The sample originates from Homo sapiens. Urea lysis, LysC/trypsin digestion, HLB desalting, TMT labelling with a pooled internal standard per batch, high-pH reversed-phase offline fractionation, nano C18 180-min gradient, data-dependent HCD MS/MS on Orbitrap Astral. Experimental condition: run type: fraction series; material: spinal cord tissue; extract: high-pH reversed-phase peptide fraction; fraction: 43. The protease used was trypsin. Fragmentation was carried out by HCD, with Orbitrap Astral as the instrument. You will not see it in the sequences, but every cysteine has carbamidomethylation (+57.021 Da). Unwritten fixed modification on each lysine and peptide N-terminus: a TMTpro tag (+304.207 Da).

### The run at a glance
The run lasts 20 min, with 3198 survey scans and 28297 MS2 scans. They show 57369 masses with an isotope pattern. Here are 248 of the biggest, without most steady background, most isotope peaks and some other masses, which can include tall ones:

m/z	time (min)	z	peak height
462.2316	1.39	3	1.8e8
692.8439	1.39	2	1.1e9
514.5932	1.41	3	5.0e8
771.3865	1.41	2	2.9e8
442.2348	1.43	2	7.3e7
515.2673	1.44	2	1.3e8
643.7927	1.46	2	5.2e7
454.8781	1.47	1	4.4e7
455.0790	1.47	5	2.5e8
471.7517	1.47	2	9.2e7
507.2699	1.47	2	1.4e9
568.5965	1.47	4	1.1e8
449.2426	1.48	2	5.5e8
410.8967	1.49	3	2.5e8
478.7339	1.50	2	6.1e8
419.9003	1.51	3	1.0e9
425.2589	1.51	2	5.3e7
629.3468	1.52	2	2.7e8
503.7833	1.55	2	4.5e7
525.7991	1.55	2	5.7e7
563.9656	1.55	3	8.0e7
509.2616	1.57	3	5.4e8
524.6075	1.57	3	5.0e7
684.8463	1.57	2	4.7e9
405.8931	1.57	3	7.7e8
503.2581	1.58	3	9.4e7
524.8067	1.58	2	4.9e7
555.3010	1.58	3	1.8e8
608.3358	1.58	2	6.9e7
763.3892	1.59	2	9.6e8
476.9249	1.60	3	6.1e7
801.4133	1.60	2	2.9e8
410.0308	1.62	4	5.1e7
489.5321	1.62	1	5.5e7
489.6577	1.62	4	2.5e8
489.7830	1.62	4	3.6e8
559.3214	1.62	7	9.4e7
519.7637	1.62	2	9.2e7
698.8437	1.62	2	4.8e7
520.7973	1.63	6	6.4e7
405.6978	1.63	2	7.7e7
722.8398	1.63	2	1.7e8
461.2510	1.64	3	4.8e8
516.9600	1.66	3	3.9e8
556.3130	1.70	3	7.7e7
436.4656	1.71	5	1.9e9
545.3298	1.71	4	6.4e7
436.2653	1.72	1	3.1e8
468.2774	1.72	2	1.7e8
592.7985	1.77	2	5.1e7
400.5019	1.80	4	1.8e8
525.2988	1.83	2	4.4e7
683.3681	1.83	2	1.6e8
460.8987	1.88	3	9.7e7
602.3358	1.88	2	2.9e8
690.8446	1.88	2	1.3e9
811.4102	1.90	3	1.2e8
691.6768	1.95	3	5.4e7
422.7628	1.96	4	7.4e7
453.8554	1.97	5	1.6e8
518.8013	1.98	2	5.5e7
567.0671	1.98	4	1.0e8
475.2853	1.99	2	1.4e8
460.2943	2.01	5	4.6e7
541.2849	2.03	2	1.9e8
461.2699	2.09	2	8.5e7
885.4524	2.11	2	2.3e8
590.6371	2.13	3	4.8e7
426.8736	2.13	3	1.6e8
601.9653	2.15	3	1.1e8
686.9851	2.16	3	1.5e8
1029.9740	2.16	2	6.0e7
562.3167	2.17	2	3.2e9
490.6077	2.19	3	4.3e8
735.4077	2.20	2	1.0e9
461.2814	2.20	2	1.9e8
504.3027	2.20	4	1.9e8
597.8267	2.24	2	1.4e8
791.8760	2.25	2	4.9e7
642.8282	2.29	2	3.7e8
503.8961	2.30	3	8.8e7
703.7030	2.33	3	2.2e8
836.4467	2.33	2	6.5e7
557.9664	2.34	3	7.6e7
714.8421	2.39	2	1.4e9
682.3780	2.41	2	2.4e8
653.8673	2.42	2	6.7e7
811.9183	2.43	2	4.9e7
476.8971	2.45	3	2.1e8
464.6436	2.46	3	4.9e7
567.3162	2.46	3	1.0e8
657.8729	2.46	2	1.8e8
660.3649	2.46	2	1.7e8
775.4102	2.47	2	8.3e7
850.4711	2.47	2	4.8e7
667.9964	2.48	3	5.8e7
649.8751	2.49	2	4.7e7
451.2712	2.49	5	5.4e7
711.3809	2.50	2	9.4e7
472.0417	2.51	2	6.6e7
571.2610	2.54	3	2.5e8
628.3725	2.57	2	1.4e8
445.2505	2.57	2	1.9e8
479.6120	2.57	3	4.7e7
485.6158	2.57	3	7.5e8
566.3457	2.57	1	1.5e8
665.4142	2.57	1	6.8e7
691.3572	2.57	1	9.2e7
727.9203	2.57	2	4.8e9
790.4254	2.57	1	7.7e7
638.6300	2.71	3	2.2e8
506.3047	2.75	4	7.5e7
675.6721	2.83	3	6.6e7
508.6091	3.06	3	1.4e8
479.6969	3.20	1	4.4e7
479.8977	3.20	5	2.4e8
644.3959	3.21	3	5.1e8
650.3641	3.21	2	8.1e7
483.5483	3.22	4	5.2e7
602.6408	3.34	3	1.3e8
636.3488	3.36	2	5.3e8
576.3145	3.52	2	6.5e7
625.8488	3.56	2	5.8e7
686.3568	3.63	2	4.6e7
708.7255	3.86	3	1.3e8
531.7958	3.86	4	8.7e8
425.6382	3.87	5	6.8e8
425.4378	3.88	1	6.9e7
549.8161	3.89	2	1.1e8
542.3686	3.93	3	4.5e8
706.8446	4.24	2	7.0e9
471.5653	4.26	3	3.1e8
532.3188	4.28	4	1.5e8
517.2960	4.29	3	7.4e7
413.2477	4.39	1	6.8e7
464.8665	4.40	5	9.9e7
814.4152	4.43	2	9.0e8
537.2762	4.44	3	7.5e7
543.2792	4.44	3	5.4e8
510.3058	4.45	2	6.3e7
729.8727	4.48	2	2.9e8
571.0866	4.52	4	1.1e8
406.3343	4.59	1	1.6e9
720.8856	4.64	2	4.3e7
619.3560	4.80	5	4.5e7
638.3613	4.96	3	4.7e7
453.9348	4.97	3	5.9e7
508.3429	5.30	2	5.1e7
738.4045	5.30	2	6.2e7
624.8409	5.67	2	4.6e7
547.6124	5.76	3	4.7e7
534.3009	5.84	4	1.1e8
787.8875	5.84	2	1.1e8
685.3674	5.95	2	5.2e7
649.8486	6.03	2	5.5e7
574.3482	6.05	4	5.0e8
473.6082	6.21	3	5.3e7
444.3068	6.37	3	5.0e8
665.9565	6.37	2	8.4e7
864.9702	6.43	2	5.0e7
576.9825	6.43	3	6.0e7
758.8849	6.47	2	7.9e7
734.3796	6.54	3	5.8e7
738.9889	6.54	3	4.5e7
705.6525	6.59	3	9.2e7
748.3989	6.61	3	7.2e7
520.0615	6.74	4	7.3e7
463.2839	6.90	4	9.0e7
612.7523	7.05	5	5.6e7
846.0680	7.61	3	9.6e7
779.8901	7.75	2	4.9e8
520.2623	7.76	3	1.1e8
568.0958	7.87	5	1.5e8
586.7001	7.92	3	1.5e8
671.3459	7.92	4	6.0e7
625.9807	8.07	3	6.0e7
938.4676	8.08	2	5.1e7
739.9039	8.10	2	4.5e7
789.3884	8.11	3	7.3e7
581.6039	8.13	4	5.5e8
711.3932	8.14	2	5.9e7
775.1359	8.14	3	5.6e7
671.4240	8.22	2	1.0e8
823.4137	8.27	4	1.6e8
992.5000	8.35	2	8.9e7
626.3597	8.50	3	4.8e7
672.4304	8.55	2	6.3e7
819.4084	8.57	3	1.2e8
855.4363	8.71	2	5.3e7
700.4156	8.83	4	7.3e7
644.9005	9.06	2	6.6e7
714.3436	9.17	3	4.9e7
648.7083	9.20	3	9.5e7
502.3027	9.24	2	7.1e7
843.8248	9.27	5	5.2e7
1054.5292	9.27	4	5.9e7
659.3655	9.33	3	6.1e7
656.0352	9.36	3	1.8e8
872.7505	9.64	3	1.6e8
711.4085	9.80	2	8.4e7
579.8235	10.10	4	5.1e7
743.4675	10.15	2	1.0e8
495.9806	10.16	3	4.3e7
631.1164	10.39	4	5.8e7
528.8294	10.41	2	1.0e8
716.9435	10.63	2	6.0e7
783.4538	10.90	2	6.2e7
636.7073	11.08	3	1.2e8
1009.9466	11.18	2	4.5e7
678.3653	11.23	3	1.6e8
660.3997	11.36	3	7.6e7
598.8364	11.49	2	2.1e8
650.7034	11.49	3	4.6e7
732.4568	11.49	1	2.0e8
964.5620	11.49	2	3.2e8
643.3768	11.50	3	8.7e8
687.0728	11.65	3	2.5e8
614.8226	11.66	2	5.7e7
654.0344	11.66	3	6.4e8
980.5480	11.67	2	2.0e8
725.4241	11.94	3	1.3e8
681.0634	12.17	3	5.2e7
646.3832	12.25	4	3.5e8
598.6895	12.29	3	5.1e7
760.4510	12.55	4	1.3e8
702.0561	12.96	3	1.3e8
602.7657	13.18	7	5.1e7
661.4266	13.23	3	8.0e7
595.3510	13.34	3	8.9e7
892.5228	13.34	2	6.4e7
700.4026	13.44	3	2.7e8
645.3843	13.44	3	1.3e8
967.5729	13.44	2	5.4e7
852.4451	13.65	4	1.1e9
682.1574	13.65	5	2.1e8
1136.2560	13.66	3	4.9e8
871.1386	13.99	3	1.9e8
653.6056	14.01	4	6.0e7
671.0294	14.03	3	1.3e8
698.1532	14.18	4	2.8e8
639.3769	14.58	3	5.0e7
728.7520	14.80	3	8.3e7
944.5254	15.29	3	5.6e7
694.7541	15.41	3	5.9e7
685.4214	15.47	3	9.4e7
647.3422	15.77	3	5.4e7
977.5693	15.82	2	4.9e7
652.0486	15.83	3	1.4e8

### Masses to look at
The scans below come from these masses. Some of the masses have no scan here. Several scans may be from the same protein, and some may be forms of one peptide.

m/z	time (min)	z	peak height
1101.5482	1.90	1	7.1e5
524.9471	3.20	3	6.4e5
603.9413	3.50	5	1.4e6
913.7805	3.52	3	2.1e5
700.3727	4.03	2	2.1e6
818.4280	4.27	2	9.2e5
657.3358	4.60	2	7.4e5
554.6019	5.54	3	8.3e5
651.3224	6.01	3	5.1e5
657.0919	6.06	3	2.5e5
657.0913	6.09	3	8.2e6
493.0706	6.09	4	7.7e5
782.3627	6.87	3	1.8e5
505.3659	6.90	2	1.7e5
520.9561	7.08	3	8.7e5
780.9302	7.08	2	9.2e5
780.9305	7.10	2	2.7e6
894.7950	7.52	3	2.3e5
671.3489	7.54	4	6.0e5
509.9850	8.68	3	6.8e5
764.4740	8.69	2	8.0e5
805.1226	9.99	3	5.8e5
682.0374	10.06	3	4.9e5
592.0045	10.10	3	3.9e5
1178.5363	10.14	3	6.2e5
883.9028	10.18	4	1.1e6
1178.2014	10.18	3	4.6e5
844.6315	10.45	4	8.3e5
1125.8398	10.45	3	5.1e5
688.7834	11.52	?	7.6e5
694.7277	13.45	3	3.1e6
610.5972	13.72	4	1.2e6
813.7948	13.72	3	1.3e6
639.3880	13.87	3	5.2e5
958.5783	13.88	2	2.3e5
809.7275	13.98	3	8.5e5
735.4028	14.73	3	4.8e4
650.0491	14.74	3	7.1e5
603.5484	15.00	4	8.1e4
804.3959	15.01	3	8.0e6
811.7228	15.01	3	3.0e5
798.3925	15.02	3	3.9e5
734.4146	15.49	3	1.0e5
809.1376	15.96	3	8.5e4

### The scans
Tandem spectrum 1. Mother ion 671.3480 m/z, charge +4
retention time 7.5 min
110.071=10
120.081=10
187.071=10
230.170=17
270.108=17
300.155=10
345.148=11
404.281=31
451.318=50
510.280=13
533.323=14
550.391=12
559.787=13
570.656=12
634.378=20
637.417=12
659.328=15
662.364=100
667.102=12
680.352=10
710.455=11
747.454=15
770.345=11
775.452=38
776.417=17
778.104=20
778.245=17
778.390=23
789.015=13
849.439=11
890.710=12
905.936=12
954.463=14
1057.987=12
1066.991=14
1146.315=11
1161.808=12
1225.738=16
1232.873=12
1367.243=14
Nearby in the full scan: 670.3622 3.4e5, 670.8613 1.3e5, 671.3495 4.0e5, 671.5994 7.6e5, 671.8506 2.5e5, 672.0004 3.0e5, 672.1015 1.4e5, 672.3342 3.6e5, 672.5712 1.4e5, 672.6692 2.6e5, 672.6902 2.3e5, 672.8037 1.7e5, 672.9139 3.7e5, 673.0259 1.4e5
Rank 1: VEELPGDSGVEFTHDESVK (0.99)
Source protein: F-box only protein 2 (FBXO2, Q9UK22)
Fragment ions:
Imm-H: 110.07
Imm-F: 120.08
PGD internal: 270.11
b1: 404.28
y1: 451.32
b2: 533.32
y2: 550.39
y3: 637.42
b3: 662.36
a4: 747.45
b4: 775.45
y14++: 905.94
y15++: 954.46
b17-H2O++: 1057.99
b17++: 1066.99

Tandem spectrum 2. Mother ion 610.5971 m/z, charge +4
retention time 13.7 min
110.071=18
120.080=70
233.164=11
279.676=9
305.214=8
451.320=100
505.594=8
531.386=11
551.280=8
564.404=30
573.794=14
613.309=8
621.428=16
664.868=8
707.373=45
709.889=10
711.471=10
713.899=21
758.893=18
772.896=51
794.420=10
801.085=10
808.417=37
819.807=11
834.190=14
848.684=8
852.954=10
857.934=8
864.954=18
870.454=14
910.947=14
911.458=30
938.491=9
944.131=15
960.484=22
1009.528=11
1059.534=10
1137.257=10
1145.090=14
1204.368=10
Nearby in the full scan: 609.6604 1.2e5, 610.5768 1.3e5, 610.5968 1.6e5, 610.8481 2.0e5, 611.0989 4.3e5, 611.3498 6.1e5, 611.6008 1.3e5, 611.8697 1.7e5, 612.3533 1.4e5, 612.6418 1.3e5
Rank 1: FDLSQNHPLGMAIFLK (0.99)
Source protein: Fatty acid synthase (FASN, P49327)
Fragment ions:
Imm-H: 110.07
Imm-F: 120.08
cleaved tag: 305.21
y1: 451.32
y2: 564.40
b7++: 573.79
b10++: 707.37
y3: 711.47
b11++: 772.90
b12++: 808.42
b13++: 864.95
b14++: 938.49
b6: 1009.53

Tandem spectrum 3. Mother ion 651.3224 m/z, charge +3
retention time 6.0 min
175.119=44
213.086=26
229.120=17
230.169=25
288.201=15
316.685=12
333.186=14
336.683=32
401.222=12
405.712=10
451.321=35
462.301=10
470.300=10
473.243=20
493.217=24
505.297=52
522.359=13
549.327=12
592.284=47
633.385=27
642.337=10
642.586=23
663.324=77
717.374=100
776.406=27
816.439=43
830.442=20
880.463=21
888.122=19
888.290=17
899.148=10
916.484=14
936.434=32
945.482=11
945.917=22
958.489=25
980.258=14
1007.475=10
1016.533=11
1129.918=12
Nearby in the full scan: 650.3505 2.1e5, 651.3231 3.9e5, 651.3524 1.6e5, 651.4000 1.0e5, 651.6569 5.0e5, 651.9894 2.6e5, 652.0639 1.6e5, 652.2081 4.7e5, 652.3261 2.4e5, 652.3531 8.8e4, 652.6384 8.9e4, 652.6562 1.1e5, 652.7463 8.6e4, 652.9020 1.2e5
Rank 1: AEPDVEACIAVCSAR (0.99)
Source protein: Rho guanine nucleotide exchange factor 17 (ARHGEF17, Q96PE2)
Fragment ions:
y1: 175.12
PD internal: 213.09
y3: 333.19
y4: 493.22
b2: 505.30
y5: 592.28
y6: 663.32
b4: 717.37
y7: 776.41
b5: 816.44
y8: 936.43
b6: 945.48
y9: 1007.48

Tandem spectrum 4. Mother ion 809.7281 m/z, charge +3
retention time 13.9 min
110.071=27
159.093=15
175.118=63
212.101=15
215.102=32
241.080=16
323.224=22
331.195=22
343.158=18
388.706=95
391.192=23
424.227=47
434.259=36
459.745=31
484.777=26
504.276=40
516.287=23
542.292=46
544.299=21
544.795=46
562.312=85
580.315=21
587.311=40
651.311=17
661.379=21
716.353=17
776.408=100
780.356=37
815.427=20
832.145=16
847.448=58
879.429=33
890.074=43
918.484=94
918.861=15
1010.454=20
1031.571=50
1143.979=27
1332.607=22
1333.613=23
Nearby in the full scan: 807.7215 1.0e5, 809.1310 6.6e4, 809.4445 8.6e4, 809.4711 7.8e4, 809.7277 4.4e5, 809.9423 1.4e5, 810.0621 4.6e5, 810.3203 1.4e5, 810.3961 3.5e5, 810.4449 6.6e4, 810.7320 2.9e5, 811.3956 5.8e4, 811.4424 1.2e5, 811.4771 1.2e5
Rank 1: EQVDAALGAEEMVEM[Oxidation]LTDR (0.99)
Source protein: Dynactin subunit 1 (DCTN1, Q14203)
Fragment ions:
y1: 175.12
VD internal: 215.10
QVD internal: 343.16
y3: 391.19
b1: 434.26
y4: 504.28
b2-H2O: 544.30
b2: 562.31
y5-CH4SO: 587.31
y5: 651.31
b3: 661.38
y6-CH4SO: 716.35
b4: 776.41
y6: 780.36
y7-CH4SO: 815.43
b5: 847.45
y7: 879.43
b6: 918.48
y8: 1010.45
b7: 1031.57
y12-CH4SO: 1332.61
y12-CH4SO M+1: 1333.61

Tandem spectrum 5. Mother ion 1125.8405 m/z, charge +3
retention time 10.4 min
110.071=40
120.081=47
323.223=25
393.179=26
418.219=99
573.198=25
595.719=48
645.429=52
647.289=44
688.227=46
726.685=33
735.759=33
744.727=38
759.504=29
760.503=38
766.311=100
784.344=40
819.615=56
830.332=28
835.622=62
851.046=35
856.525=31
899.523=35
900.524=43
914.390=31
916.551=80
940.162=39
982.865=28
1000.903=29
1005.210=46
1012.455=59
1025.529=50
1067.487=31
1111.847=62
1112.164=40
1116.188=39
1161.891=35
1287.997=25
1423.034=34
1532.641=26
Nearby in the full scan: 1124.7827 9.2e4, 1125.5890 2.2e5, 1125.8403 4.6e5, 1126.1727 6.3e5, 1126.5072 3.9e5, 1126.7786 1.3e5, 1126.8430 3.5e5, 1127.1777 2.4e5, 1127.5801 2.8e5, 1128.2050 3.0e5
Rank 1: NLLRN[Deamidated]PCGEEDLEGWCDVEHGGDGWR (0.85)
Source protein: F-box only protein 2 (FBXO2, Q9UK22)
Fragment ions:
Imm-H: 110.07
y3: 418.22
PCGEE internal: 573.20
b3: 645.43
y6: 647.29
PCGEED internal: 688.23
y7: 784.34
y14++: 830.33
b5-NH3: 899.52
b5: 916.55
y9: 1012.46
y22++: 1288.00

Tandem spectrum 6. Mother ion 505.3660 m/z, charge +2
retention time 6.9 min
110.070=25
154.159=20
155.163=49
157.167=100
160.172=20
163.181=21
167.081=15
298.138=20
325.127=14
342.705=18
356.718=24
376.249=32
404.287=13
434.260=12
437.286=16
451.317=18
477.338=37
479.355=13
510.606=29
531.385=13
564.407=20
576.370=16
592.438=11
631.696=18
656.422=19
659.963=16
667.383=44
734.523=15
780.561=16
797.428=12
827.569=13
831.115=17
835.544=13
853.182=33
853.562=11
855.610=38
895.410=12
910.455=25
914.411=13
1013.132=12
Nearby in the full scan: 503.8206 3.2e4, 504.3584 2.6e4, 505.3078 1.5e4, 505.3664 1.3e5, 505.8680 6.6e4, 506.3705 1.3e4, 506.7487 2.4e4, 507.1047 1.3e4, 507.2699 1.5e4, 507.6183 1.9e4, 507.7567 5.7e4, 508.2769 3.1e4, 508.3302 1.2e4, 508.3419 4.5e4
Rank 1: no reliable match

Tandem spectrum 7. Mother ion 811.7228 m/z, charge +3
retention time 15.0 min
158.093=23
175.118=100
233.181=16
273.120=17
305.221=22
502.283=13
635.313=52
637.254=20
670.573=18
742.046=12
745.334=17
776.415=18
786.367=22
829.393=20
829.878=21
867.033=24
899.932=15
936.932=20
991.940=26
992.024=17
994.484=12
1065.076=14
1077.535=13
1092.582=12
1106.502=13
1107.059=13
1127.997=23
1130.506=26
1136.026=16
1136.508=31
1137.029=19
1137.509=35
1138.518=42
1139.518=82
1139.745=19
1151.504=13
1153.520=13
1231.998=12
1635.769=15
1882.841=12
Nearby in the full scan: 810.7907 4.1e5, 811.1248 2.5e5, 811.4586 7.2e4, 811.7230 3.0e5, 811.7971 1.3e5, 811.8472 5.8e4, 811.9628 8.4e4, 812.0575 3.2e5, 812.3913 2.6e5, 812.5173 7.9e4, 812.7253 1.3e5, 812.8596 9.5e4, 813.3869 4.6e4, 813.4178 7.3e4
Rank 1: EQVDAALGAEEMVEMLTDR and a sodium ion in place of a proton (+21.982 Da), position not fixed by the fragments (0.40)
Source protein: Dynactin subunit 1 (DCTN1, Q14203), if the peptide is right
Fragment ions:
y1-NH3: 158.09
y1: 175.12
y2-NH3: 273.12
y5: 635.31
b4: 776.42
y15++: 829.39
y18-NH3++: 991.94
y8: 994.48
y9-NH3: 1106.50

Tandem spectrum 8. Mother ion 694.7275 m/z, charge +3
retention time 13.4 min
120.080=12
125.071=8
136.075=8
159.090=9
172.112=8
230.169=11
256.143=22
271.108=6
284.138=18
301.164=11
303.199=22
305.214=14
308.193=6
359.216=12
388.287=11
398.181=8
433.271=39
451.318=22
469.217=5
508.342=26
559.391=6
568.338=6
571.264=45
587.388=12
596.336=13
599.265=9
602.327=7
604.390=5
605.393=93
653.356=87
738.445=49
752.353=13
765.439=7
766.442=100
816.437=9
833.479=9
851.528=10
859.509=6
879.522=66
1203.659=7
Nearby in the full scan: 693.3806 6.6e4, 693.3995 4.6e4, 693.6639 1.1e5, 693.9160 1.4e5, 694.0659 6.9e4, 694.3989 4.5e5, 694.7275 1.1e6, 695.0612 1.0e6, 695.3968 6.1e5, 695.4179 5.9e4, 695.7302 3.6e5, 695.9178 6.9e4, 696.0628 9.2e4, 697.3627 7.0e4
Rank 1: QYGIIPWN[Ammonia-loss]AFPGK (0.70)
Source protein: Neuronal membrane glycoprotein M6-b (GPM6B, Q13491), if the peptide is right
Fragment ions:
Imm-F: 120.08
Imm-Y: 136.08
Imm-W: 159.09
PW-CO internal: 256.14
PW internal: 284.14
y3++: 303.20
cleaved tag: 305.21
b1: 433.27
y1: 451.32
y2: 508.34
a2: 568.34
b2: 596.34
y8++: 602.33
y3: 605.39
b3: 653.36
a4: 738.45
b4: 766.44
a5: 851.53
b5: 879.52
y8: 1203.66

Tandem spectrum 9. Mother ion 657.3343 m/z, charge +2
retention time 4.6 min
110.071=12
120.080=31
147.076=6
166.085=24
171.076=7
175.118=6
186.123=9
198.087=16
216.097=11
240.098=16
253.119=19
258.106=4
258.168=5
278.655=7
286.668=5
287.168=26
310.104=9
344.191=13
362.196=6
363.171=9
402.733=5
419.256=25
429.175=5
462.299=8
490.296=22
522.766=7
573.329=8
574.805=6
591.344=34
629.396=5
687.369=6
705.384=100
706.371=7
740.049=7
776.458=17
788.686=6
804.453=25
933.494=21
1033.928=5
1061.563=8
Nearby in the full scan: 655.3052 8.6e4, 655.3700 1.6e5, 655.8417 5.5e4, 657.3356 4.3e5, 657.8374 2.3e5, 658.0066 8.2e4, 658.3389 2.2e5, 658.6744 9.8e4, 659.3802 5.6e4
Rank 1: NATNVEQSF (0.99)
Source protein: Ras-related protein Rab-1A (RAB1A, P62820)
Fragment ions:
Imm-F: 120.08
y1: 166.09
TN-H2O internal: 198.09
TN internal: 216.10
EQ-H2O internal: 240.10
y2: 253.12
EQ internal: 258.11
y3-H2O: 363.17
b1: 419.26
a2: 462.30
b2: 490.30
b3-H2O: 573.33
b3: 591.34
b4-H2O: 687.37
b4: 705.38
a5: 776.46
b5: 804.45
b6: 933.49
b7: 1061.56

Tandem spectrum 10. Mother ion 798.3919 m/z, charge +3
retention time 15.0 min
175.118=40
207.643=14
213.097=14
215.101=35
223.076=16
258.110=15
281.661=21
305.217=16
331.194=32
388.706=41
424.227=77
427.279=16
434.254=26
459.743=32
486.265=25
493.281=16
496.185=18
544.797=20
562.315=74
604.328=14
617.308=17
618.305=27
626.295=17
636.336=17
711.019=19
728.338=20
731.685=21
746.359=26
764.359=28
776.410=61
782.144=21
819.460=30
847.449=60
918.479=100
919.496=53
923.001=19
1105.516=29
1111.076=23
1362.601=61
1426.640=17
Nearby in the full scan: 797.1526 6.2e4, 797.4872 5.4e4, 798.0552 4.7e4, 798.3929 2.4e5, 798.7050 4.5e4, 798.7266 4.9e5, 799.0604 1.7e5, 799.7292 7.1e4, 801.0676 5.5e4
Compared with scan 4, the neutral mass is about 34.01 Da lighter. Shared peaks include scan 4's b1, b2, b4, b5, b6 and y1. Moved by the same mass: that scan's y5 to 617.31, y6 to 746.36.
Rank 1: EQVDAALGAEEMVEMLT[Dehydrated]DR (0.55); else EQVDAALGAEEMVEMLTD[Dehydrated]R (0.35)
The fragments leave the site open.
Source protein: Dynactin subunit 1 (DCTN1, Q14203)
Fragment ions under the best match:
y1: 175.12
VD internal: 215.10
DAA internal: 258.11
b1: 434.25
y4: 486.27
b2: 562.32
y5: 617.31
y6-H2O: 728.34
y6: 746.36
b4: 776.41
b5: 847.45
b6: 918.48
y9: 1105.52
y12: 1362.60

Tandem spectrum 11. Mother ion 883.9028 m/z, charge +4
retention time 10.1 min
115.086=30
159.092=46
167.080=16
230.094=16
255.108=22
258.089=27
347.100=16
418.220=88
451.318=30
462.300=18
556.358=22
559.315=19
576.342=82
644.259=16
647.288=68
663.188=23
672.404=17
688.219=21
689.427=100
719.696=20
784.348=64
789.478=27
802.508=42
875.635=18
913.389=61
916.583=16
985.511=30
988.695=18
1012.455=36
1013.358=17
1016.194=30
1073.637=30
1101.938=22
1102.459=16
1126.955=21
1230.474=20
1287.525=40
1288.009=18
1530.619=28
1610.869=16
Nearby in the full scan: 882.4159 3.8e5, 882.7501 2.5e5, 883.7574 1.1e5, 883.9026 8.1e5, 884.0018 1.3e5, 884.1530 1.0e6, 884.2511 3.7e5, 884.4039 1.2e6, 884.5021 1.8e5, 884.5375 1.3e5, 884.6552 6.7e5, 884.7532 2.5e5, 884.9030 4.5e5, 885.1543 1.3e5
Rank 1: RN[Deamidated]LLRNPCGEEDLEGWCDVEHGGDGWR selected as M+1 (0.90)
Source protein: F-box only protein 2 (FBXO2, Q9UK22)
Fragment ions:
Imm-W: 159.09
PC-CO internal: 230.09
PC internal: 258.09
CGE internal: 347.10
y3: 418.22
b2-NH3: 559.32
b2: 576.34
y11++: 644.26
y6: 647.29
b3-NH3: 672.40
PCGEED internal: 688.22
b3: 689.43
y7: 784.35
b4: 802.51
y8: 913.39
y9: 1012.46
y19++: 1101.94
y21++: 1230.47
y11: 1287.53
y13: 1530.62

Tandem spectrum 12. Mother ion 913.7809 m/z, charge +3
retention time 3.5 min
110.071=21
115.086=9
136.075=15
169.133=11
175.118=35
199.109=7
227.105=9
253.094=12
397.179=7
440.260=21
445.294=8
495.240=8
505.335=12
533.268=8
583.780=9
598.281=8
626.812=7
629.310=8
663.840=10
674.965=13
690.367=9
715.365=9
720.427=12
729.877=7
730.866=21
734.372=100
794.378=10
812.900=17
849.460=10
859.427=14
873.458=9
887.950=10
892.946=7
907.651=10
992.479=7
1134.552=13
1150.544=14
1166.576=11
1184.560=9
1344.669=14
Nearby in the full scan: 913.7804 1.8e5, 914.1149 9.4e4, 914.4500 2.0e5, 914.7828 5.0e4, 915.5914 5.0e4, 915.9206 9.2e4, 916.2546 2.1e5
Rank 1: RPSADSESPGTPSPDGAAWEPPAR (0.60)
Source protein: Rho guanine nucleotide exchange factor 17 (ARHGEF17, Q96PE2), if the peptide is right
Fragment ions:
y1: 175.12
y4: 440.26
y11++: 583.78
y16-H2O++: 794.38
b8: 1134.55
b20++: 1150.54
y11: 1166.58

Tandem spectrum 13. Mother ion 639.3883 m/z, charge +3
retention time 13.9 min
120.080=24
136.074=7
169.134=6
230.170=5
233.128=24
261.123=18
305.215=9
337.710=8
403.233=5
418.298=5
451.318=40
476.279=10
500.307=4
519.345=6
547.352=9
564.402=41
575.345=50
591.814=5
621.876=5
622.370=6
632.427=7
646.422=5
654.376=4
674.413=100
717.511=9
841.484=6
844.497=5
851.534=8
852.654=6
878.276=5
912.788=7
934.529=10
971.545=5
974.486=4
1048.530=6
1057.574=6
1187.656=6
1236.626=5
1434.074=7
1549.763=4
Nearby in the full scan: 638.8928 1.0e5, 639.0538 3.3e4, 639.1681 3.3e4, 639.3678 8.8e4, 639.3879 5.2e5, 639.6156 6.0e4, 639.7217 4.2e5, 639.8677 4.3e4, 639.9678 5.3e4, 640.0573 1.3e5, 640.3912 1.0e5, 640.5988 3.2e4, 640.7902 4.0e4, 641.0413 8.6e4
Rank 1: GGGVVPYLGTFLK (0.99)
Source protein: Ral guanine nucleotide dissociation stimulator-like 2 (RGL2, O15211)
Fragment ions:
Imm-F: 120.08
Imm-Y: 136.07
PY-CO internal: 233.13
PY internal: 261.12
cleaved tag: 305.22
y1: 451.32
b3: 476.28
a4: 547.35
y2: 564.40
b4: 575.35
y8++: 621.88
a5: 646.42
b5: 674.41
y5-H2O: 851.53
b7: 934.53

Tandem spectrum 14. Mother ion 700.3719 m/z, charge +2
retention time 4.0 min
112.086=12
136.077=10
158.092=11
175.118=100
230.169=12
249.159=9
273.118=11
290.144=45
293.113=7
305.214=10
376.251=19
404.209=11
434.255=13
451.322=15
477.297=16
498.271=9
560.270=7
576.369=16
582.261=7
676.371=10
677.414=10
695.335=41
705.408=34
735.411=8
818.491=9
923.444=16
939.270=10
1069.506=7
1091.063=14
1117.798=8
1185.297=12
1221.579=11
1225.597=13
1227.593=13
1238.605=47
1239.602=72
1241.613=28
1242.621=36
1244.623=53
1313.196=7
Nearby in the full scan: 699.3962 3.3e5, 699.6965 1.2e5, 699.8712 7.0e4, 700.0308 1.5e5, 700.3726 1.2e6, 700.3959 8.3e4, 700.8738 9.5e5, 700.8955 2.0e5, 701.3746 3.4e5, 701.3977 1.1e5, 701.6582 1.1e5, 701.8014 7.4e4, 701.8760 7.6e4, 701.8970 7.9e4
Rank 1: ATVELYEDR (0.99)
Source protein: [Pyruvate dehydrogenase (acetyl-transferring)] kinase isozyme 3, mitochondrial (PDK3, Q15120)
Fragment ions:
Imm-R-NH3: 112.09
Imm-Y: 136.08
y1-NH3: 158.09
y1: 175.12
y2-NH3: 273.12
y2: 290.14
YE internal: 293.11
cleaved tag: 305.21
b1: 376.25
b2: 477.30
b3: 576.37
a4: 677.41
y5: 695.34
b4: 705.41
b5: 818.49
y7: 923.44

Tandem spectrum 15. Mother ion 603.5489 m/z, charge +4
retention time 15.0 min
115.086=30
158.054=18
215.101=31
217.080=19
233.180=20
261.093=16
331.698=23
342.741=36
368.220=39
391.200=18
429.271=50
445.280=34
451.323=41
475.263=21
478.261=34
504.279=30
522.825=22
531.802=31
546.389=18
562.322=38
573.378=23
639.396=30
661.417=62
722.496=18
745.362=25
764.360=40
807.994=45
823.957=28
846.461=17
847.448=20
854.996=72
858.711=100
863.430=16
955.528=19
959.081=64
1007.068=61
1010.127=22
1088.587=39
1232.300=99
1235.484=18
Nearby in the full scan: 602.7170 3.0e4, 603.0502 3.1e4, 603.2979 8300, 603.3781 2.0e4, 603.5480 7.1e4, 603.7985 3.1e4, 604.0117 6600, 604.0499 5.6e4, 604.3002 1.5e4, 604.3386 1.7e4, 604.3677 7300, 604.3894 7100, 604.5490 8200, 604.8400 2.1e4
Relative to scan 4, the neutral mass is about 16.00 Da lighter. Recurring here: that scan's b2, b5, y3 and y4. Moved by the same mass: that scan's y6 to 764.36, y7 to 863.43.
Rank 1: EQVDAALGAEEMVEMLTDR (0.90)
Source protein: Dynactin subunit 1 (DCTN1, Q14203)
Fragment ions:
y3: 391.20
y4: 504.28
b2: 562.32
y6: 764.36
b5: 847.45
y7: 863.43
b8: 1088.59

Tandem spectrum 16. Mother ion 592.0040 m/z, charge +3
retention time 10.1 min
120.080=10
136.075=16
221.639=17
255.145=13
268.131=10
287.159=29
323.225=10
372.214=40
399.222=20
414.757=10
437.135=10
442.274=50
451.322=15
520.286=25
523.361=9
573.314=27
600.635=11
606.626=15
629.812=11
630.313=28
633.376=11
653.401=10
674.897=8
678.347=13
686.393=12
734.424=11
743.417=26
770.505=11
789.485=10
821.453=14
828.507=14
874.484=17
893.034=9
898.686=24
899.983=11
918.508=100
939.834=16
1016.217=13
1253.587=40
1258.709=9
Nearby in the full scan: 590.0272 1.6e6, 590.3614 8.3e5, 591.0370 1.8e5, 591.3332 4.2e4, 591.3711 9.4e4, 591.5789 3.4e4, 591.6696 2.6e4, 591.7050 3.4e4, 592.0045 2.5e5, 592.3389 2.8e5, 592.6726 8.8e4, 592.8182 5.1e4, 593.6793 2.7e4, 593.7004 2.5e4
Rank 1: HMLGLPSTLFTPR (0.99)
Source protein: Dual specificity mitogen-activated protein kinase kinase 7 (MAP2K7, O14733)
Fragment ions:
Imm-F: 120.08
b1++: 221.64
y2-NH3: 255.15
b2++: 287.16
b4++: 372.21
LPST internal: 399.22
b1: 442.27
y4: 520.29
b2: 573.31
y5: 633.38
b3: 686.39
y6: 734.42
b4: 743.42
y7: 821.45
y8: 918.51

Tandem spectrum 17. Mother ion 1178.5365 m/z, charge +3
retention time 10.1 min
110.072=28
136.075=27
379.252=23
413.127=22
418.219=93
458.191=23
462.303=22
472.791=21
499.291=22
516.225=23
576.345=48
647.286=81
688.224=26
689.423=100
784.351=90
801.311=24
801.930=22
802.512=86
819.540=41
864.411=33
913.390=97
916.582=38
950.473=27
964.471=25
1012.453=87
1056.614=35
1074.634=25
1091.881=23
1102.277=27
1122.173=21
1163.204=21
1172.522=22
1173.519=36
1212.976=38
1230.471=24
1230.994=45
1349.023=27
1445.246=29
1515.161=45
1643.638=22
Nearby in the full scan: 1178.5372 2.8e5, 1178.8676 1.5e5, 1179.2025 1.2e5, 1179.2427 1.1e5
Rank 1: RN[Deamidated]LLRNPCGEEDLEGWCDVEHGGDGWR selected as M+2 (0.80)
Source protein: F-box only protein 2 (FBXO2, Q9UK22), if the peptide is right
Fragment ions:
Imm-H: 110.07
y3: 418.22
y4-NH3: 516.23
b2: 576.35
y6: 647.29
PCGEED internal: 688.22
b3: 689.42
y7: 784.35
b4: 802.51
y8: 913.39
y9: 1012.45
y21++: 1230.47

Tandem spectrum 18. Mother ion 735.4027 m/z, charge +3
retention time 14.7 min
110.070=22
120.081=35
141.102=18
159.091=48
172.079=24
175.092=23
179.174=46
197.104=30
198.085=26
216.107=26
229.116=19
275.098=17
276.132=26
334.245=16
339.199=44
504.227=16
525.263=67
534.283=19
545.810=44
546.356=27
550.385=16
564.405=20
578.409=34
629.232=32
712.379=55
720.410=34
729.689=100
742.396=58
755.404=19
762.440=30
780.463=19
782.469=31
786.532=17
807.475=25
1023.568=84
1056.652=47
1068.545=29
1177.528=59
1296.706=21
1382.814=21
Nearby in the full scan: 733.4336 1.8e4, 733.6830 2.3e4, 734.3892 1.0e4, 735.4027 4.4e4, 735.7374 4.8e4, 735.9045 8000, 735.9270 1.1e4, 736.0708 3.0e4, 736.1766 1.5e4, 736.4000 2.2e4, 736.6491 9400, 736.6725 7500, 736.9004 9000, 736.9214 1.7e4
Rank 1: GIASFQCLPALGLWNPR (0.70)
Source protein: Adhesion G protein-coupled receptor L1 (ADGRL1, O94910), if the peptide is right
Fragment ions:
Imm-F: 120.08
Imm-W: 159.09
a1: 334.25
PALG internal: 339.20
b3: 546.36
y6: 742.40
b5-H2O: 762.44
b5: 780.46
y9: 1023.57
b7: 1068.55
y11: 1296.71

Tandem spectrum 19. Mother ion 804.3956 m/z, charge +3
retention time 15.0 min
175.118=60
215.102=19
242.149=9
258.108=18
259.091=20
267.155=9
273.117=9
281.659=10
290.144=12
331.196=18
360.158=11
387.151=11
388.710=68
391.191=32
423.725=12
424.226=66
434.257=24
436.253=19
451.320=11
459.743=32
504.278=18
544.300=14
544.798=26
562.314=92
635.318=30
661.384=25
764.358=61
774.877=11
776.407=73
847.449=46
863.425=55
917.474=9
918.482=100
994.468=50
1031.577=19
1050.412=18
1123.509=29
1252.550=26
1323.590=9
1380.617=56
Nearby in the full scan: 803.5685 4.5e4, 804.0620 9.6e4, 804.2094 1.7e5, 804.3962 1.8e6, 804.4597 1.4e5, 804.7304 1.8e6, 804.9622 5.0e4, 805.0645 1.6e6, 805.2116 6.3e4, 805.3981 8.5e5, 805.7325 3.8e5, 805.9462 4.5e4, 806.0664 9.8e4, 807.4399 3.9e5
Same neutral mass as scan 15, in a different charge state and at about the same time. Recurring here: that scan's b2, b5, y3, y4, y6 and y7.
Rank 1: EQVDAALGAEEMVEMLTDR (0.99)
Source protein: Dynactin subunit 1 (DCTN1, Q14203)
Fragment ions:
y1: 175.12
VD internal: 215.10
ALG internal: 242.15
DAA internal: 258.11
EE internal: 259.09
y2-NH3: 273.12
y2: 290.14
EMV internal: 360.16
GAEE internal: 387.15
y3: 391.19
b1: 434.26
y4: 504.28
b2-H2O: 544.30
b2: 562.31
y5: 635.32
b3: 661.38
y6: 764.36
b4: 776.41
b5: 847.45
y7: 863.43
b6: 918.48
y8: 994.47
b7: 1031.58
y9: 1123.51
y10: 1252.55
y11: 1323.59
y12: 1380.62

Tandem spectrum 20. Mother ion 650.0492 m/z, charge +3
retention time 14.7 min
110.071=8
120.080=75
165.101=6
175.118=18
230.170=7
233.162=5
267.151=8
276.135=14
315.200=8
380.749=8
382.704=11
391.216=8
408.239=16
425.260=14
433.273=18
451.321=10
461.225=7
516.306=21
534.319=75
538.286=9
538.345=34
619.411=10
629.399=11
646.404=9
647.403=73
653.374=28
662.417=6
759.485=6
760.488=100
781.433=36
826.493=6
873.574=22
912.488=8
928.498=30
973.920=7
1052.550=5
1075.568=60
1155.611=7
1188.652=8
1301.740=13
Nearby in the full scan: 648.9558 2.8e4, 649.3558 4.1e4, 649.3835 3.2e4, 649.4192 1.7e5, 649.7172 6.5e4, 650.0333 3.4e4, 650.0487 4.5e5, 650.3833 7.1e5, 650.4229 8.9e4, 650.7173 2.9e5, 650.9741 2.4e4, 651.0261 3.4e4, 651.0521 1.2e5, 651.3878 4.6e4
Rank 1: QTLLIFFQDLHIR (0.99)
Source protein: Protein OSCP1 (OSCP1, Q8WVF1)
Fragment ions:
Imm-H: 110.07
Imm-F: 120.08
y1: 175.12
FQ internal: 276.14
y6-NH3++: 382.70
y6++: 391.22
y3-NH3: 408.24
y3: 425.26
b1: 433.27
b2-H2O: 516.31
b2: 534.32
y8++: 538.29
y4: 538.35
a3: 619.41
b3-H2O: 629.40
b3: 647.40
y5: 653.37
b4: 760.49
y6: 781.43
b5: 873.57
y7: 928.50
y8: 1075.57
y9: 1188.65
y10: 1301.74

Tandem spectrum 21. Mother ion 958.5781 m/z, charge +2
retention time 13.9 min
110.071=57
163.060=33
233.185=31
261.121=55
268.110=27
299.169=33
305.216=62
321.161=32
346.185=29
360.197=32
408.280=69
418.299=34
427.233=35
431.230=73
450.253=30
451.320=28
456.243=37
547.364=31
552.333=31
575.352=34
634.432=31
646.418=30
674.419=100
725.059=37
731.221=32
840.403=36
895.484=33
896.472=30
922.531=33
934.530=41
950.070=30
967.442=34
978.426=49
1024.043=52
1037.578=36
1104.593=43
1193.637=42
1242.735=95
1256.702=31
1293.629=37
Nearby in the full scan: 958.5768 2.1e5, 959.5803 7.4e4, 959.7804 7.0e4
The same neutral mass as scan 13, in a different charge state and at about the same time. Recurring here: that scan's b4, b5, b7 and y1.
Rank 1: GGGVVPYLGTFLK (0.90)
Source protein: Ral guanine nucleotide dissociation stimulator-like 2 (RGL2, O15211)
Fragment ions:
cleaved tag: 305.22
y1: 451.32
b4: 575.35
a5: 646.42
b5: 674.42
b7: 934.53
p-NH3++: 950.07
y8: 1242.74

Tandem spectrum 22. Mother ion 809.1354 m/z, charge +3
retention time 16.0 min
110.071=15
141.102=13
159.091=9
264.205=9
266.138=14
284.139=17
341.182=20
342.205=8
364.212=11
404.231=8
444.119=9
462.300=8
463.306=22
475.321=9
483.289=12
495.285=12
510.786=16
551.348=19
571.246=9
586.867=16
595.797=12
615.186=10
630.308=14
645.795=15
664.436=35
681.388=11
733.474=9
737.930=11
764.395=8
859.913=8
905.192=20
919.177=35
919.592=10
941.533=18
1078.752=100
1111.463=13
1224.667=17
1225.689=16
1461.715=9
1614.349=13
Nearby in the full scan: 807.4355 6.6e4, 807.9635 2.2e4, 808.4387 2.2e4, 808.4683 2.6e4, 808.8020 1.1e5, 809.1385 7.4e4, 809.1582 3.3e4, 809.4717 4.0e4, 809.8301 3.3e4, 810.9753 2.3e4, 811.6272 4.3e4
Rank 1: FVLPVSGPVPWGTEVPGLIR selected as M+1 (0.55)
Source protein: Protein OSCP1 (OSCP1, Q8WVF1), if the peptide is right
Fragment ions:
Imm-W: 159.09
b2: 551.35
b3: 664.44
y9: 941.53
y11: 1224.67

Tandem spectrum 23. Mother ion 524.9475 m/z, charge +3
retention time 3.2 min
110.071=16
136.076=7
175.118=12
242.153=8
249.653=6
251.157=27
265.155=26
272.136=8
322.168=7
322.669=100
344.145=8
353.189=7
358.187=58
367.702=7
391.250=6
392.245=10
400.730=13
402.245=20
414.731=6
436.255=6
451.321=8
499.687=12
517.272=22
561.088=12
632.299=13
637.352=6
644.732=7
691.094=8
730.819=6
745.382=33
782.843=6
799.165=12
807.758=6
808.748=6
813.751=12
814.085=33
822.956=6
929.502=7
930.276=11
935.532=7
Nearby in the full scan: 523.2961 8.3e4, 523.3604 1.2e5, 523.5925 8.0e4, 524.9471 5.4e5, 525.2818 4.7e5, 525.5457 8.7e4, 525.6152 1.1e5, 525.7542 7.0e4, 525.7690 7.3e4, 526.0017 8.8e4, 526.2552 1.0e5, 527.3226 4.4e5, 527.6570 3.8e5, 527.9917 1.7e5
Rank 1: SHDAIIDDLNR (0.99)
Source protein: Uveal autoantigen with coiled-coil domains and ankyrin repeats (UACA, Q9BZF9)
Fragment ions:
Imm-H: 110.07
y1: 175.12
b2++: 265.16
y2-NH3: 272.14
b3++: 322.67
IDD internal: 344.15
b4++: 358.19
b1: 392.25
y3: 402.25
b5++: 414.73
y4: 517.27
y5: 632.30
y6: 745.38
y8: 929.50

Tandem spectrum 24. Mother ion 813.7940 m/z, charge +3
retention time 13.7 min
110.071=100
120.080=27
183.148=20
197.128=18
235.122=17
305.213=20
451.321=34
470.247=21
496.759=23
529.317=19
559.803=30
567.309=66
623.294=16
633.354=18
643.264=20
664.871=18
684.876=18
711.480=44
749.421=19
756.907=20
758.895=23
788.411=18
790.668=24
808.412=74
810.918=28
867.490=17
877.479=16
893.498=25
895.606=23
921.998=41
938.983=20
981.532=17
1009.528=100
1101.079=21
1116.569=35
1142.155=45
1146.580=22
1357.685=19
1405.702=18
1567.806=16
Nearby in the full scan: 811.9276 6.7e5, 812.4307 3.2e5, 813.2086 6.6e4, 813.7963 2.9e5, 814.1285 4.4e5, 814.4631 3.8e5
The same neutral mass as scan 2, at another charge and at about the same time. The peaks in common include that scan's b6, b12++, y1 and y3.
Rank 1: FDLSQNHPLGMAIFLK (0.90)
Source protein: Fatty acid synthase (FASN, P49327)
Fragment ions:
Imm-H: 110.07
Imm-F: 120.08
cleaved tag: 305.21
y1: 451.32
b2: 567.31
y3: 711.48
b4-H2O: 749.42
b12++: 808.41
b5-H2O: 877.48
y5: 895.61
a6: 981.53
b6: 1009.53
b7: 1146.58

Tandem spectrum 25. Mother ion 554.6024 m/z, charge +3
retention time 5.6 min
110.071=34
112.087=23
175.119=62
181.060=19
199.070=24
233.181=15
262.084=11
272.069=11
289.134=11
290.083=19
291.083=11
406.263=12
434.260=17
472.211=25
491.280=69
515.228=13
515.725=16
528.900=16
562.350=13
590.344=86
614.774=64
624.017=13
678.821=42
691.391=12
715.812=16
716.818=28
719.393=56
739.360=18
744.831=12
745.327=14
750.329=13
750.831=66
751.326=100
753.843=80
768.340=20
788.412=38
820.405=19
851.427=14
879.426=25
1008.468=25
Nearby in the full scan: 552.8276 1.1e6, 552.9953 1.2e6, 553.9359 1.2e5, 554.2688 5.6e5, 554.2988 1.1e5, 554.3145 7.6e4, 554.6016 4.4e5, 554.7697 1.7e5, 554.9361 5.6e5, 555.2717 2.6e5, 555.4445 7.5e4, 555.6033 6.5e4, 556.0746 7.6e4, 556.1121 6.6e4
Rank 1: EGVECEVINMR + a sodium ion in place of a proton (+21.982 Da) (site open) (0.90)
Source protein: Pyruvate dehydrogenase E1 component subunit beta, mitochondrial (PDHB, P11177)
Fragment ions:
Imm-R-NH3: 112.09
y1: 175.12
y2-NH3: 289.13
a1: 406.26
b1: 434.26
y7++: 472.21
b2: 491.28
a3: 562.35
b3: 590.34
y10++: 614.77
b4: 719.39
a5: 851.43
b5: 879.43

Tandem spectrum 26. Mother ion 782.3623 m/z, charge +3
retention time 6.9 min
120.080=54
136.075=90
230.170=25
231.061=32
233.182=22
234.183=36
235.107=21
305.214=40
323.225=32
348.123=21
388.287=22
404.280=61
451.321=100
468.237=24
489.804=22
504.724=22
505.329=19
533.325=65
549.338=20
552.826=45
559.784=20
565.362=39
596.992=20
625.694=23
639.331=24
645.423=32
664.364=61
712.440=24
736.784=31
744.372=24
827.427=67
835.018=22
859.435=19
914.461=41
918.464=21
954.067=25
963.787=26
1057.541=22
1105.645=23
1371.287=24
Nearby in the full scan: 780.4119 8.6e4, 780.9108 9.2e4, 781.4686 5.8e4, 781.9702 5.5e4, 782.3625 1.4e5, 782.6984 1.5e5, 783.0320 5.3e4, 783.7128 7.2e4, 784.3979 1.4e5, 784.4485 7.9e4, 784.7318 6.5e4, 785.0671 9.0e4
Rank 1: VEMYSGSDDDDDFNK (0.99)
Source protein: Eukaryotic translation initiation factor 5B (EIF5B, O60841)
Fragment ions:
Imm-F: 120.08
Imm-Y: 136.08
DD internal: 231.06
cleaved tag: 305.21
b1: 404.28
y1: 451.32
a2: 505.33
b2: 533.33
y2: 565.36
b3: 664.36
y3: 712.44
b4: 827.43
b5: 914.46

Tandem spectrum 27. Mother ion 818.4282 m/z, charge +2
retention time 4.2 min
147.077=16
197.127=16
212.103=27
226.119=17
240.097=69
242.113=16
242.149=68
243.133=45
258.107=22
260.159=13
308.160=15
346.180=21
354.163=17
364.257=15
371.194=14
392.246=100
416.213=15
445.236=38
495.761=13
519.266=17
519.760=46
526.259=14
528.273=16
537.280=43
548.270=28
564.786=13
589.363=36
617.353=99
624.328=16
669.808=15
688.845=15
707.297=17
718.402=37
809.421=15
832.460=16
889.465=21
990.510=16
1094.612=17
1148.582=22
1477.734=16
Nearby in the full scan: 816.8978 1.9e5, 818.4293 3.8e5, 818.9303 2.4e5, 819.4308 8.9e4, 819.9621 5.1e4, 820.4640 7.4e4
Rank 1: SPQTNGTTGVEQI (0.99)
Source protein: Neuronal membrane glycoprotein M6-b (GPM6B, Q13491)
Fragment ions:
PQ internal: 226.12
EQ-H2O internal: 240.10
y2-H2O: 242.15
y2-NH3: 243.13
EQ internal: 258.11
y2: 260.16
y3-H2O: 371.19
b1: 392.25
a3: 589.36
b3: 617.35
b4: 718.40
p-H2O++: 809.42
b6: 889.47
b7: 990.51
b9: 1148.58

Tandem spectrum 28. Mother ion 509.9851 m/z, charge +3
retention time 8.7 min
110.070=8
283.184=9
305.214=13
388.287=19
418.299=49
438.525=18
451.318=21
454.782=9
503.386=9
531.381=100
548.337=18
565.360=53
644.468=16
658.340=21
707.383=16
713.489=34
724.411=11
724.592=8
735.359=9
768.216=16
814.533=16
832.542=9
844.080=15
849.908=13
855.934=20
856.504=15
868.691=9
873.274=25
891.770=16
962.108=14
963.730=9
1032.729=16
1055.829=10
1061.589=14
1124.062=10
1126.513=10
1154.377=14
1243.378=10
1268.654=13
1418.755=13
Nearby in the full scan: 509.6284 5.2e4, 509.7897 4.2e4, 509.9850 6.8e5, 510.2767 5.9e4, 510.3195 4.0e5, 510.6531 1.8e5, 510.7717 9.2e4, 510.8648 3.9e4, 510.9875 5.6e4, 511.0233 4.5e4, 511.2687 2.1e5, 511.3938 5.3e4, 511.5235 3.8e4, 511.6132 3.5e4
Rank 1: ILISTMNK (0.99)
Source protein: Dynactin subunit 1 (DCTN1, Q14203)
Fragment ions:
y2++: 283.18
cleaved tag: 305.21
b1: 418.30
y1: 451.32
a2: 503.39
b2: 531.38
y2-NH3: 548.34
y2: 565.36
b3: 644.47
b4-H2O: 713.49
b5-H2O: 814.53
b5: 832.54

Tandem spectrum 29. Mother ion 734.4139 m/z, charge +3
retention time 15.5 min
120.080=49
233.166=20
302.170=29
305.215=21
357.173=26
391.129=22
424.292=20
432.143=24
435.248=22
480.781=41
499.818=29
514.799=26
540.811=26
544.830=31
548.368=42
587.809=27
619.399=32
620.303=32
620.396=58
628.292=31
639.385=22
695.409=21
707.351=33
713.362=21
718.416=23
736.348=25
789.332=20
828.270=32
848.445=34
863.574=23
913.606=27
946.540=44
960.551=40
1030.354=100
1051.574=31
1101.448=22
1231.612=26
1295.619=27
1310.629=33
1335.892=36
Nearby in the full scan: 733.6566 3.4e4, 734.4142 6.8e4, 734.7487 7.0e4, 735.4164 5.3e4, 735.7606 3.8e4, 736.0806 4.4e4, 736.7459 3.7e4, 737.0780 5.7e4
Rank 1: TLTPWGVFLENMGK (0.60)
Source protein: Contactin-associated protein-like 2 (CNTNAP2, Q9UHC6), if the peptide is right
Fragment ions:
Imm-F: 120.08
cleaved tag: 305.22
b3: 620.40
y3: 639.39
b6: 960.55

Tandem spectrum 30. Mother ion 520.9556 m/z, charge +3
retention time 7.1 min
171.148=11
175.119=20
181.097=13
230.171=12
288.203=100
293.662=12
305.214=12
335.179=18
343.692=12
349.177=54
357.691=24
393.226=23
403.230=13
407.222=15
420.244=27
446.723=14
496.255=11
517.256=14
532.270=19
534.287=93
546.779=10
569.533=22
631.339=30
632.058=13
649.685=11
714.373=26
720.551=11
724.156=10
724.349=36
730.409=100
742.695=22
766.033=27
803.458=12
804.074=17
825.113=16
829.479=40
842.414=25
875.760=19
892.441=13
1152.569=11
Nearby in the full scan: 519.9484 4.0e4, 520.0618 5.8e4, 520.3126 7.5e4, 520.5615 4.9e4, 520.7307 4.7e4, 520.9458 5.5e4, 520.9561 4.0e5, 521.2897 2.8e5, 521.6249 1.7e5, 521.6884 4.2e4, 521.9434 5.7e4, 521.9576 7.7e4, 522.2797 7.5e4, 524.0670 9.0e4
Rank 1: DNPTVVVEDLR (0.99)
Source protein: Arf-GAP with coiled-coil, ANK repeat and PH domain-containing protein 2 (ACAP2, Q15057)
Fragment ions:
y1: 175.12
y2: 288.20
cleaved tag: 305.21
y3: 403.23
b1: 420.24
b2-NH3: 517.26
y4: 532.27
b2: 534.29
b3: 631.34
b4-H2O: 714.37
y6: 730.41
y7: 829.48

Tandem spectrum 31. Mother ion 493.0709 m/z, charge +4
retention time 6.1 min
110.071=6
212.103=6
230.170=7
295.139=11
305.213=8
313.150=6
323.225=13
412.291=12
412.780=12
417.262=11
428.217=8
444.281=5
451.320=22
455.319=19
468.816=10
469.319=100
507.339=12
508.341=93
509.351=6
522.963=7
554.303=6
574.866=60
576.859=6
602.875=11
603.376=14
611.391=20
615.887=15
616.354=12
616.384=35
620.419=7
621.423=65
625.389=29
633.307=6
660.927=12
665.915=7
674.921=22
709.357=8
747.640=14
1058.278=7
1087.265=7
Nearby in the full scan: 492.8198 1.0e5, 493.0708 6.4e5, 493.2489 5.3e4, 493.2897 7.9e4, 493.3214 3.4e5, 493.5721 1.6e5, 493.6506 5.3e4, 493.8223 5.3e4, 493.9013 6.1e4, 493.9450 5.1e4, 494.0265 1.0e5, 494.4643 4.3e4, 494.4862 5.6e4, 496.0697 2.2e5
Rank 1: SKLPNTVLGK (0.99)
Source protein: EH domain-containing protein 1 (EHD1, Q9H4M9)
Fragment ions:
PN internal: 212.10
PNT-H2O internal: 295.14
cleaved tag: 305.21
PNT internal: 313.15
b2++: 412.78
y1: 451.32
b3++: 469.32
y2: 508.34
b5++: 574.87
b6-H2O++: 616.38
y3: 621.42
b6++: 625.39
b7-H2O++: 665.92
b7++: 674.92

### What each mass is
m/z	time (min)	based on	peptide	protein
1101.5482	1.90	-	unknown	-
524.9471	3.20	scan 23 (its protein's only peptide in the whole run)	SHDAIIDDLNR	UACA (rests on one peptide)
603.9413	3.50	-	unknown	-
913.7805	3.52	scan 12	RPSADSESPGTPSPDGAAWEPPAR (uncertain)	ARHGEF17, if the peptide is right
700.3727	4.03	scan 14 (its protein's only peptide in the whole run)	ATVELYEDR	PDK3 (rests on one peptide)
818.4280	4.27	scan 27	SPQTNGTTGVEQI	GPM6B
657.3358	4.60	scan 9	NATNVEQSF	RAB1A
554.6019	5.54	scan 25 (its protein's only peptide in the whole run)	EGVECEVINMR, carrying a sodium ion in place of a proton (+21.982 Da) at an undetermined site	PDHB (rests on one peptide)
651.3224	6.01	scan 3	AEPDVEACIAVCSAR	ARHGEF17
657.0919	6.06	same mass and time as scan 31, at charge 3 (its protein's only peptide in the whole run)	SKLPNTVLGK	EHD1 (rests on one peptide)
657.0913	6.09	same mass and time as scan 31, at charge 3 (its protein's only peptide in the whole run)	SKLPNTVLGK	EHD1 (rests on one peptide)
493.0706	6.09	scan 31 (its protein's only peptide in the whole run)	SKLPNTVLGK	EHD1 (rests on one peptide)
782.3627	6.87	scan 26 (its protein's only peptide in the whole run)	VEMYSGSDDDDDFNK	EIF5B (rests on one peptide)
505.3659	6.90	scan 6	unknown	-
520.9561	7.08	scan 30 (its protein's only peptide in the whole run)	DNPTVVVEDLR	ACAP2 (rests on one peptide)
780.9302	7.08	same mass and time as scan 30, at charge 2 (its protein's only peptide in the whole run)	DNPTVVVEDLR	ACAP2 (rests on one peptide)
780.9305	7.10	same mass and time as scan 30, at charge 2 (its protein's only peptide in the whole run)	DNPTVVVEDLR	ACAP2 (rests on one peptide)
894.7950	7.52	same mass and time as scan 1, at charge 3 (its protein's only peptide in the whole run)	VEELPGDSGVEFTHDESVK	FBXO2 (rests on one peptide)
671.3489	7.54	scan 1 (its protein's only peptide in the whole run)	VEELPGDSGVEFTHDESVK	FBXO2 (rests on one peptide)
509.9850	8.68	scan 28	ILISTMNK	DCTN1
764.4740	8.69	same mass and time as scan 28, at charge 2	ILISTMNK	DCTN1
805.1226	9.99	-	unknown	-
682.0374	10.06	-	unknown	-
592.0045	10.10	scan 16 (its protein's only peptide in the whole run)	HMLGLPSTLFTPR	MAP2K7 (rests on one peptide)
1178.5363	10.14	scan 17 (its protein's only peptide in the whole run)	RN[Deamidated]LLRNPCGEEDLEGWCDVEHGGDGWR selected as M+2 (uncertain)	FBXO2, if the peptide is right (rests on one peptide)
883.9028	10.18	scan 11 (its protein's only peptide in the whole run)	RN[Deamidated]LLRNPCGEEDLEGWCDVEHGGDGWR selected as M+1	FBXO2 (rests on one peptide)
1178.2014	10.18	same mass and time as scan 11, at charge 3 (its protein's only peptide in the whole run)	RN[Deamidated]LLRNPCGEEDLEGWCDVEHGGDGWR selected as M+1	FBXO2 (rests on one peptide)
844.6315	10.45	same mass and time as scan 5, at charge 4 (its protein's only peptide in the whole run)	NLLRN[Deamidated]PCGEEDLEGWCDVEHGGDGWR	FBXO2 (rests on one peptide)
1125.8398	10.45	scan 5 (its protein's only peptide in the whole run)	NLLRN[Deamidated]PCGEEDLEGWCDVEHGGDGWR	FBXO2 (rests on one peptide)
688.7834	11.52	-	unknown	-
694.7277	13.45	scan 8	QYGIIPWN[Ammonia-loss]AFPGK (uncertain)	GPM6B, if the peptide is right
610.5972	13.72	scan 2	FDLSQNHPLGMAIFLK	FASN
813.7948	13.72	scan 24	FDLSQNHPLGMAIFLK	FASN
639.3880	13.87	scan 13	GGGVVPYLGTFLK	RGL2
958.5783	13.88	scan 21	GGGVVPYLGTFLK	RGL2
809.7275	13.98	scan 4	EQVDAALGAEEMVEM[Oxidation]LTDR	DCTN1
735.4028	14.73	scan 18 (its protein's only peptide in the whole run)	GIASFQCLPALGLWNPR (uncertain)	ADGRL1, if the peptide is right (rests on one peptide)
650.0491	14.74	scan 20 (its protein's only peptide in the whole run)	QTLLIFFQDLHIR	OSCP1 (rests on one peptide)
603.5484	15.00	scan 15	EQVDAALGAEEMVEMLTDR	DCTN1
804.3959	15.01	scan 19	EQVDAALGAEEMVEMLTDR	DCTN1
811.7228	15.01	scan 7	EQVDAALGAEEMVEMLTDR plus a sodium ion in place of a proton (+21.982 Da), site not determined (only a guess)	DCTN1, if the peptide is right
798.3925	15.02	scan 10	EQVDAALGAEEMVEMLT[Dehydrated]DR (site uncertain)	DCTN1
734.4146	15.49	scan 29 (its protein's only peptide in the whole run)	TLTPWGVFLENMGK (uncertain)	CNTNAP2, if the peptide is right (rests on one peptide)
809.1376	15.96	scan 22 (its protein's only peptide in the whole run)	FVLPVSGPVPWGTEVPGLIR selected as M+1 (uncertain)	OSCP1, if the peptide is right (rests on one peptide)

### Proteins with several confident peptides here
- Scans 1, 5 and 11: 3 peptides of F-box only protein 2 (FBXO2, Q9UK22). These scans cover residues 121-166 of its 296 residues. Scan 17 may belong here too.
- Scans 4, 10, 15, 19 and 28: 2 peptides of Dynactin subunit 1 (DCTN1, Q14203). These scans cover residues 428-446 and 895-902 of its 1278 residues. Scan 7 may belong here too.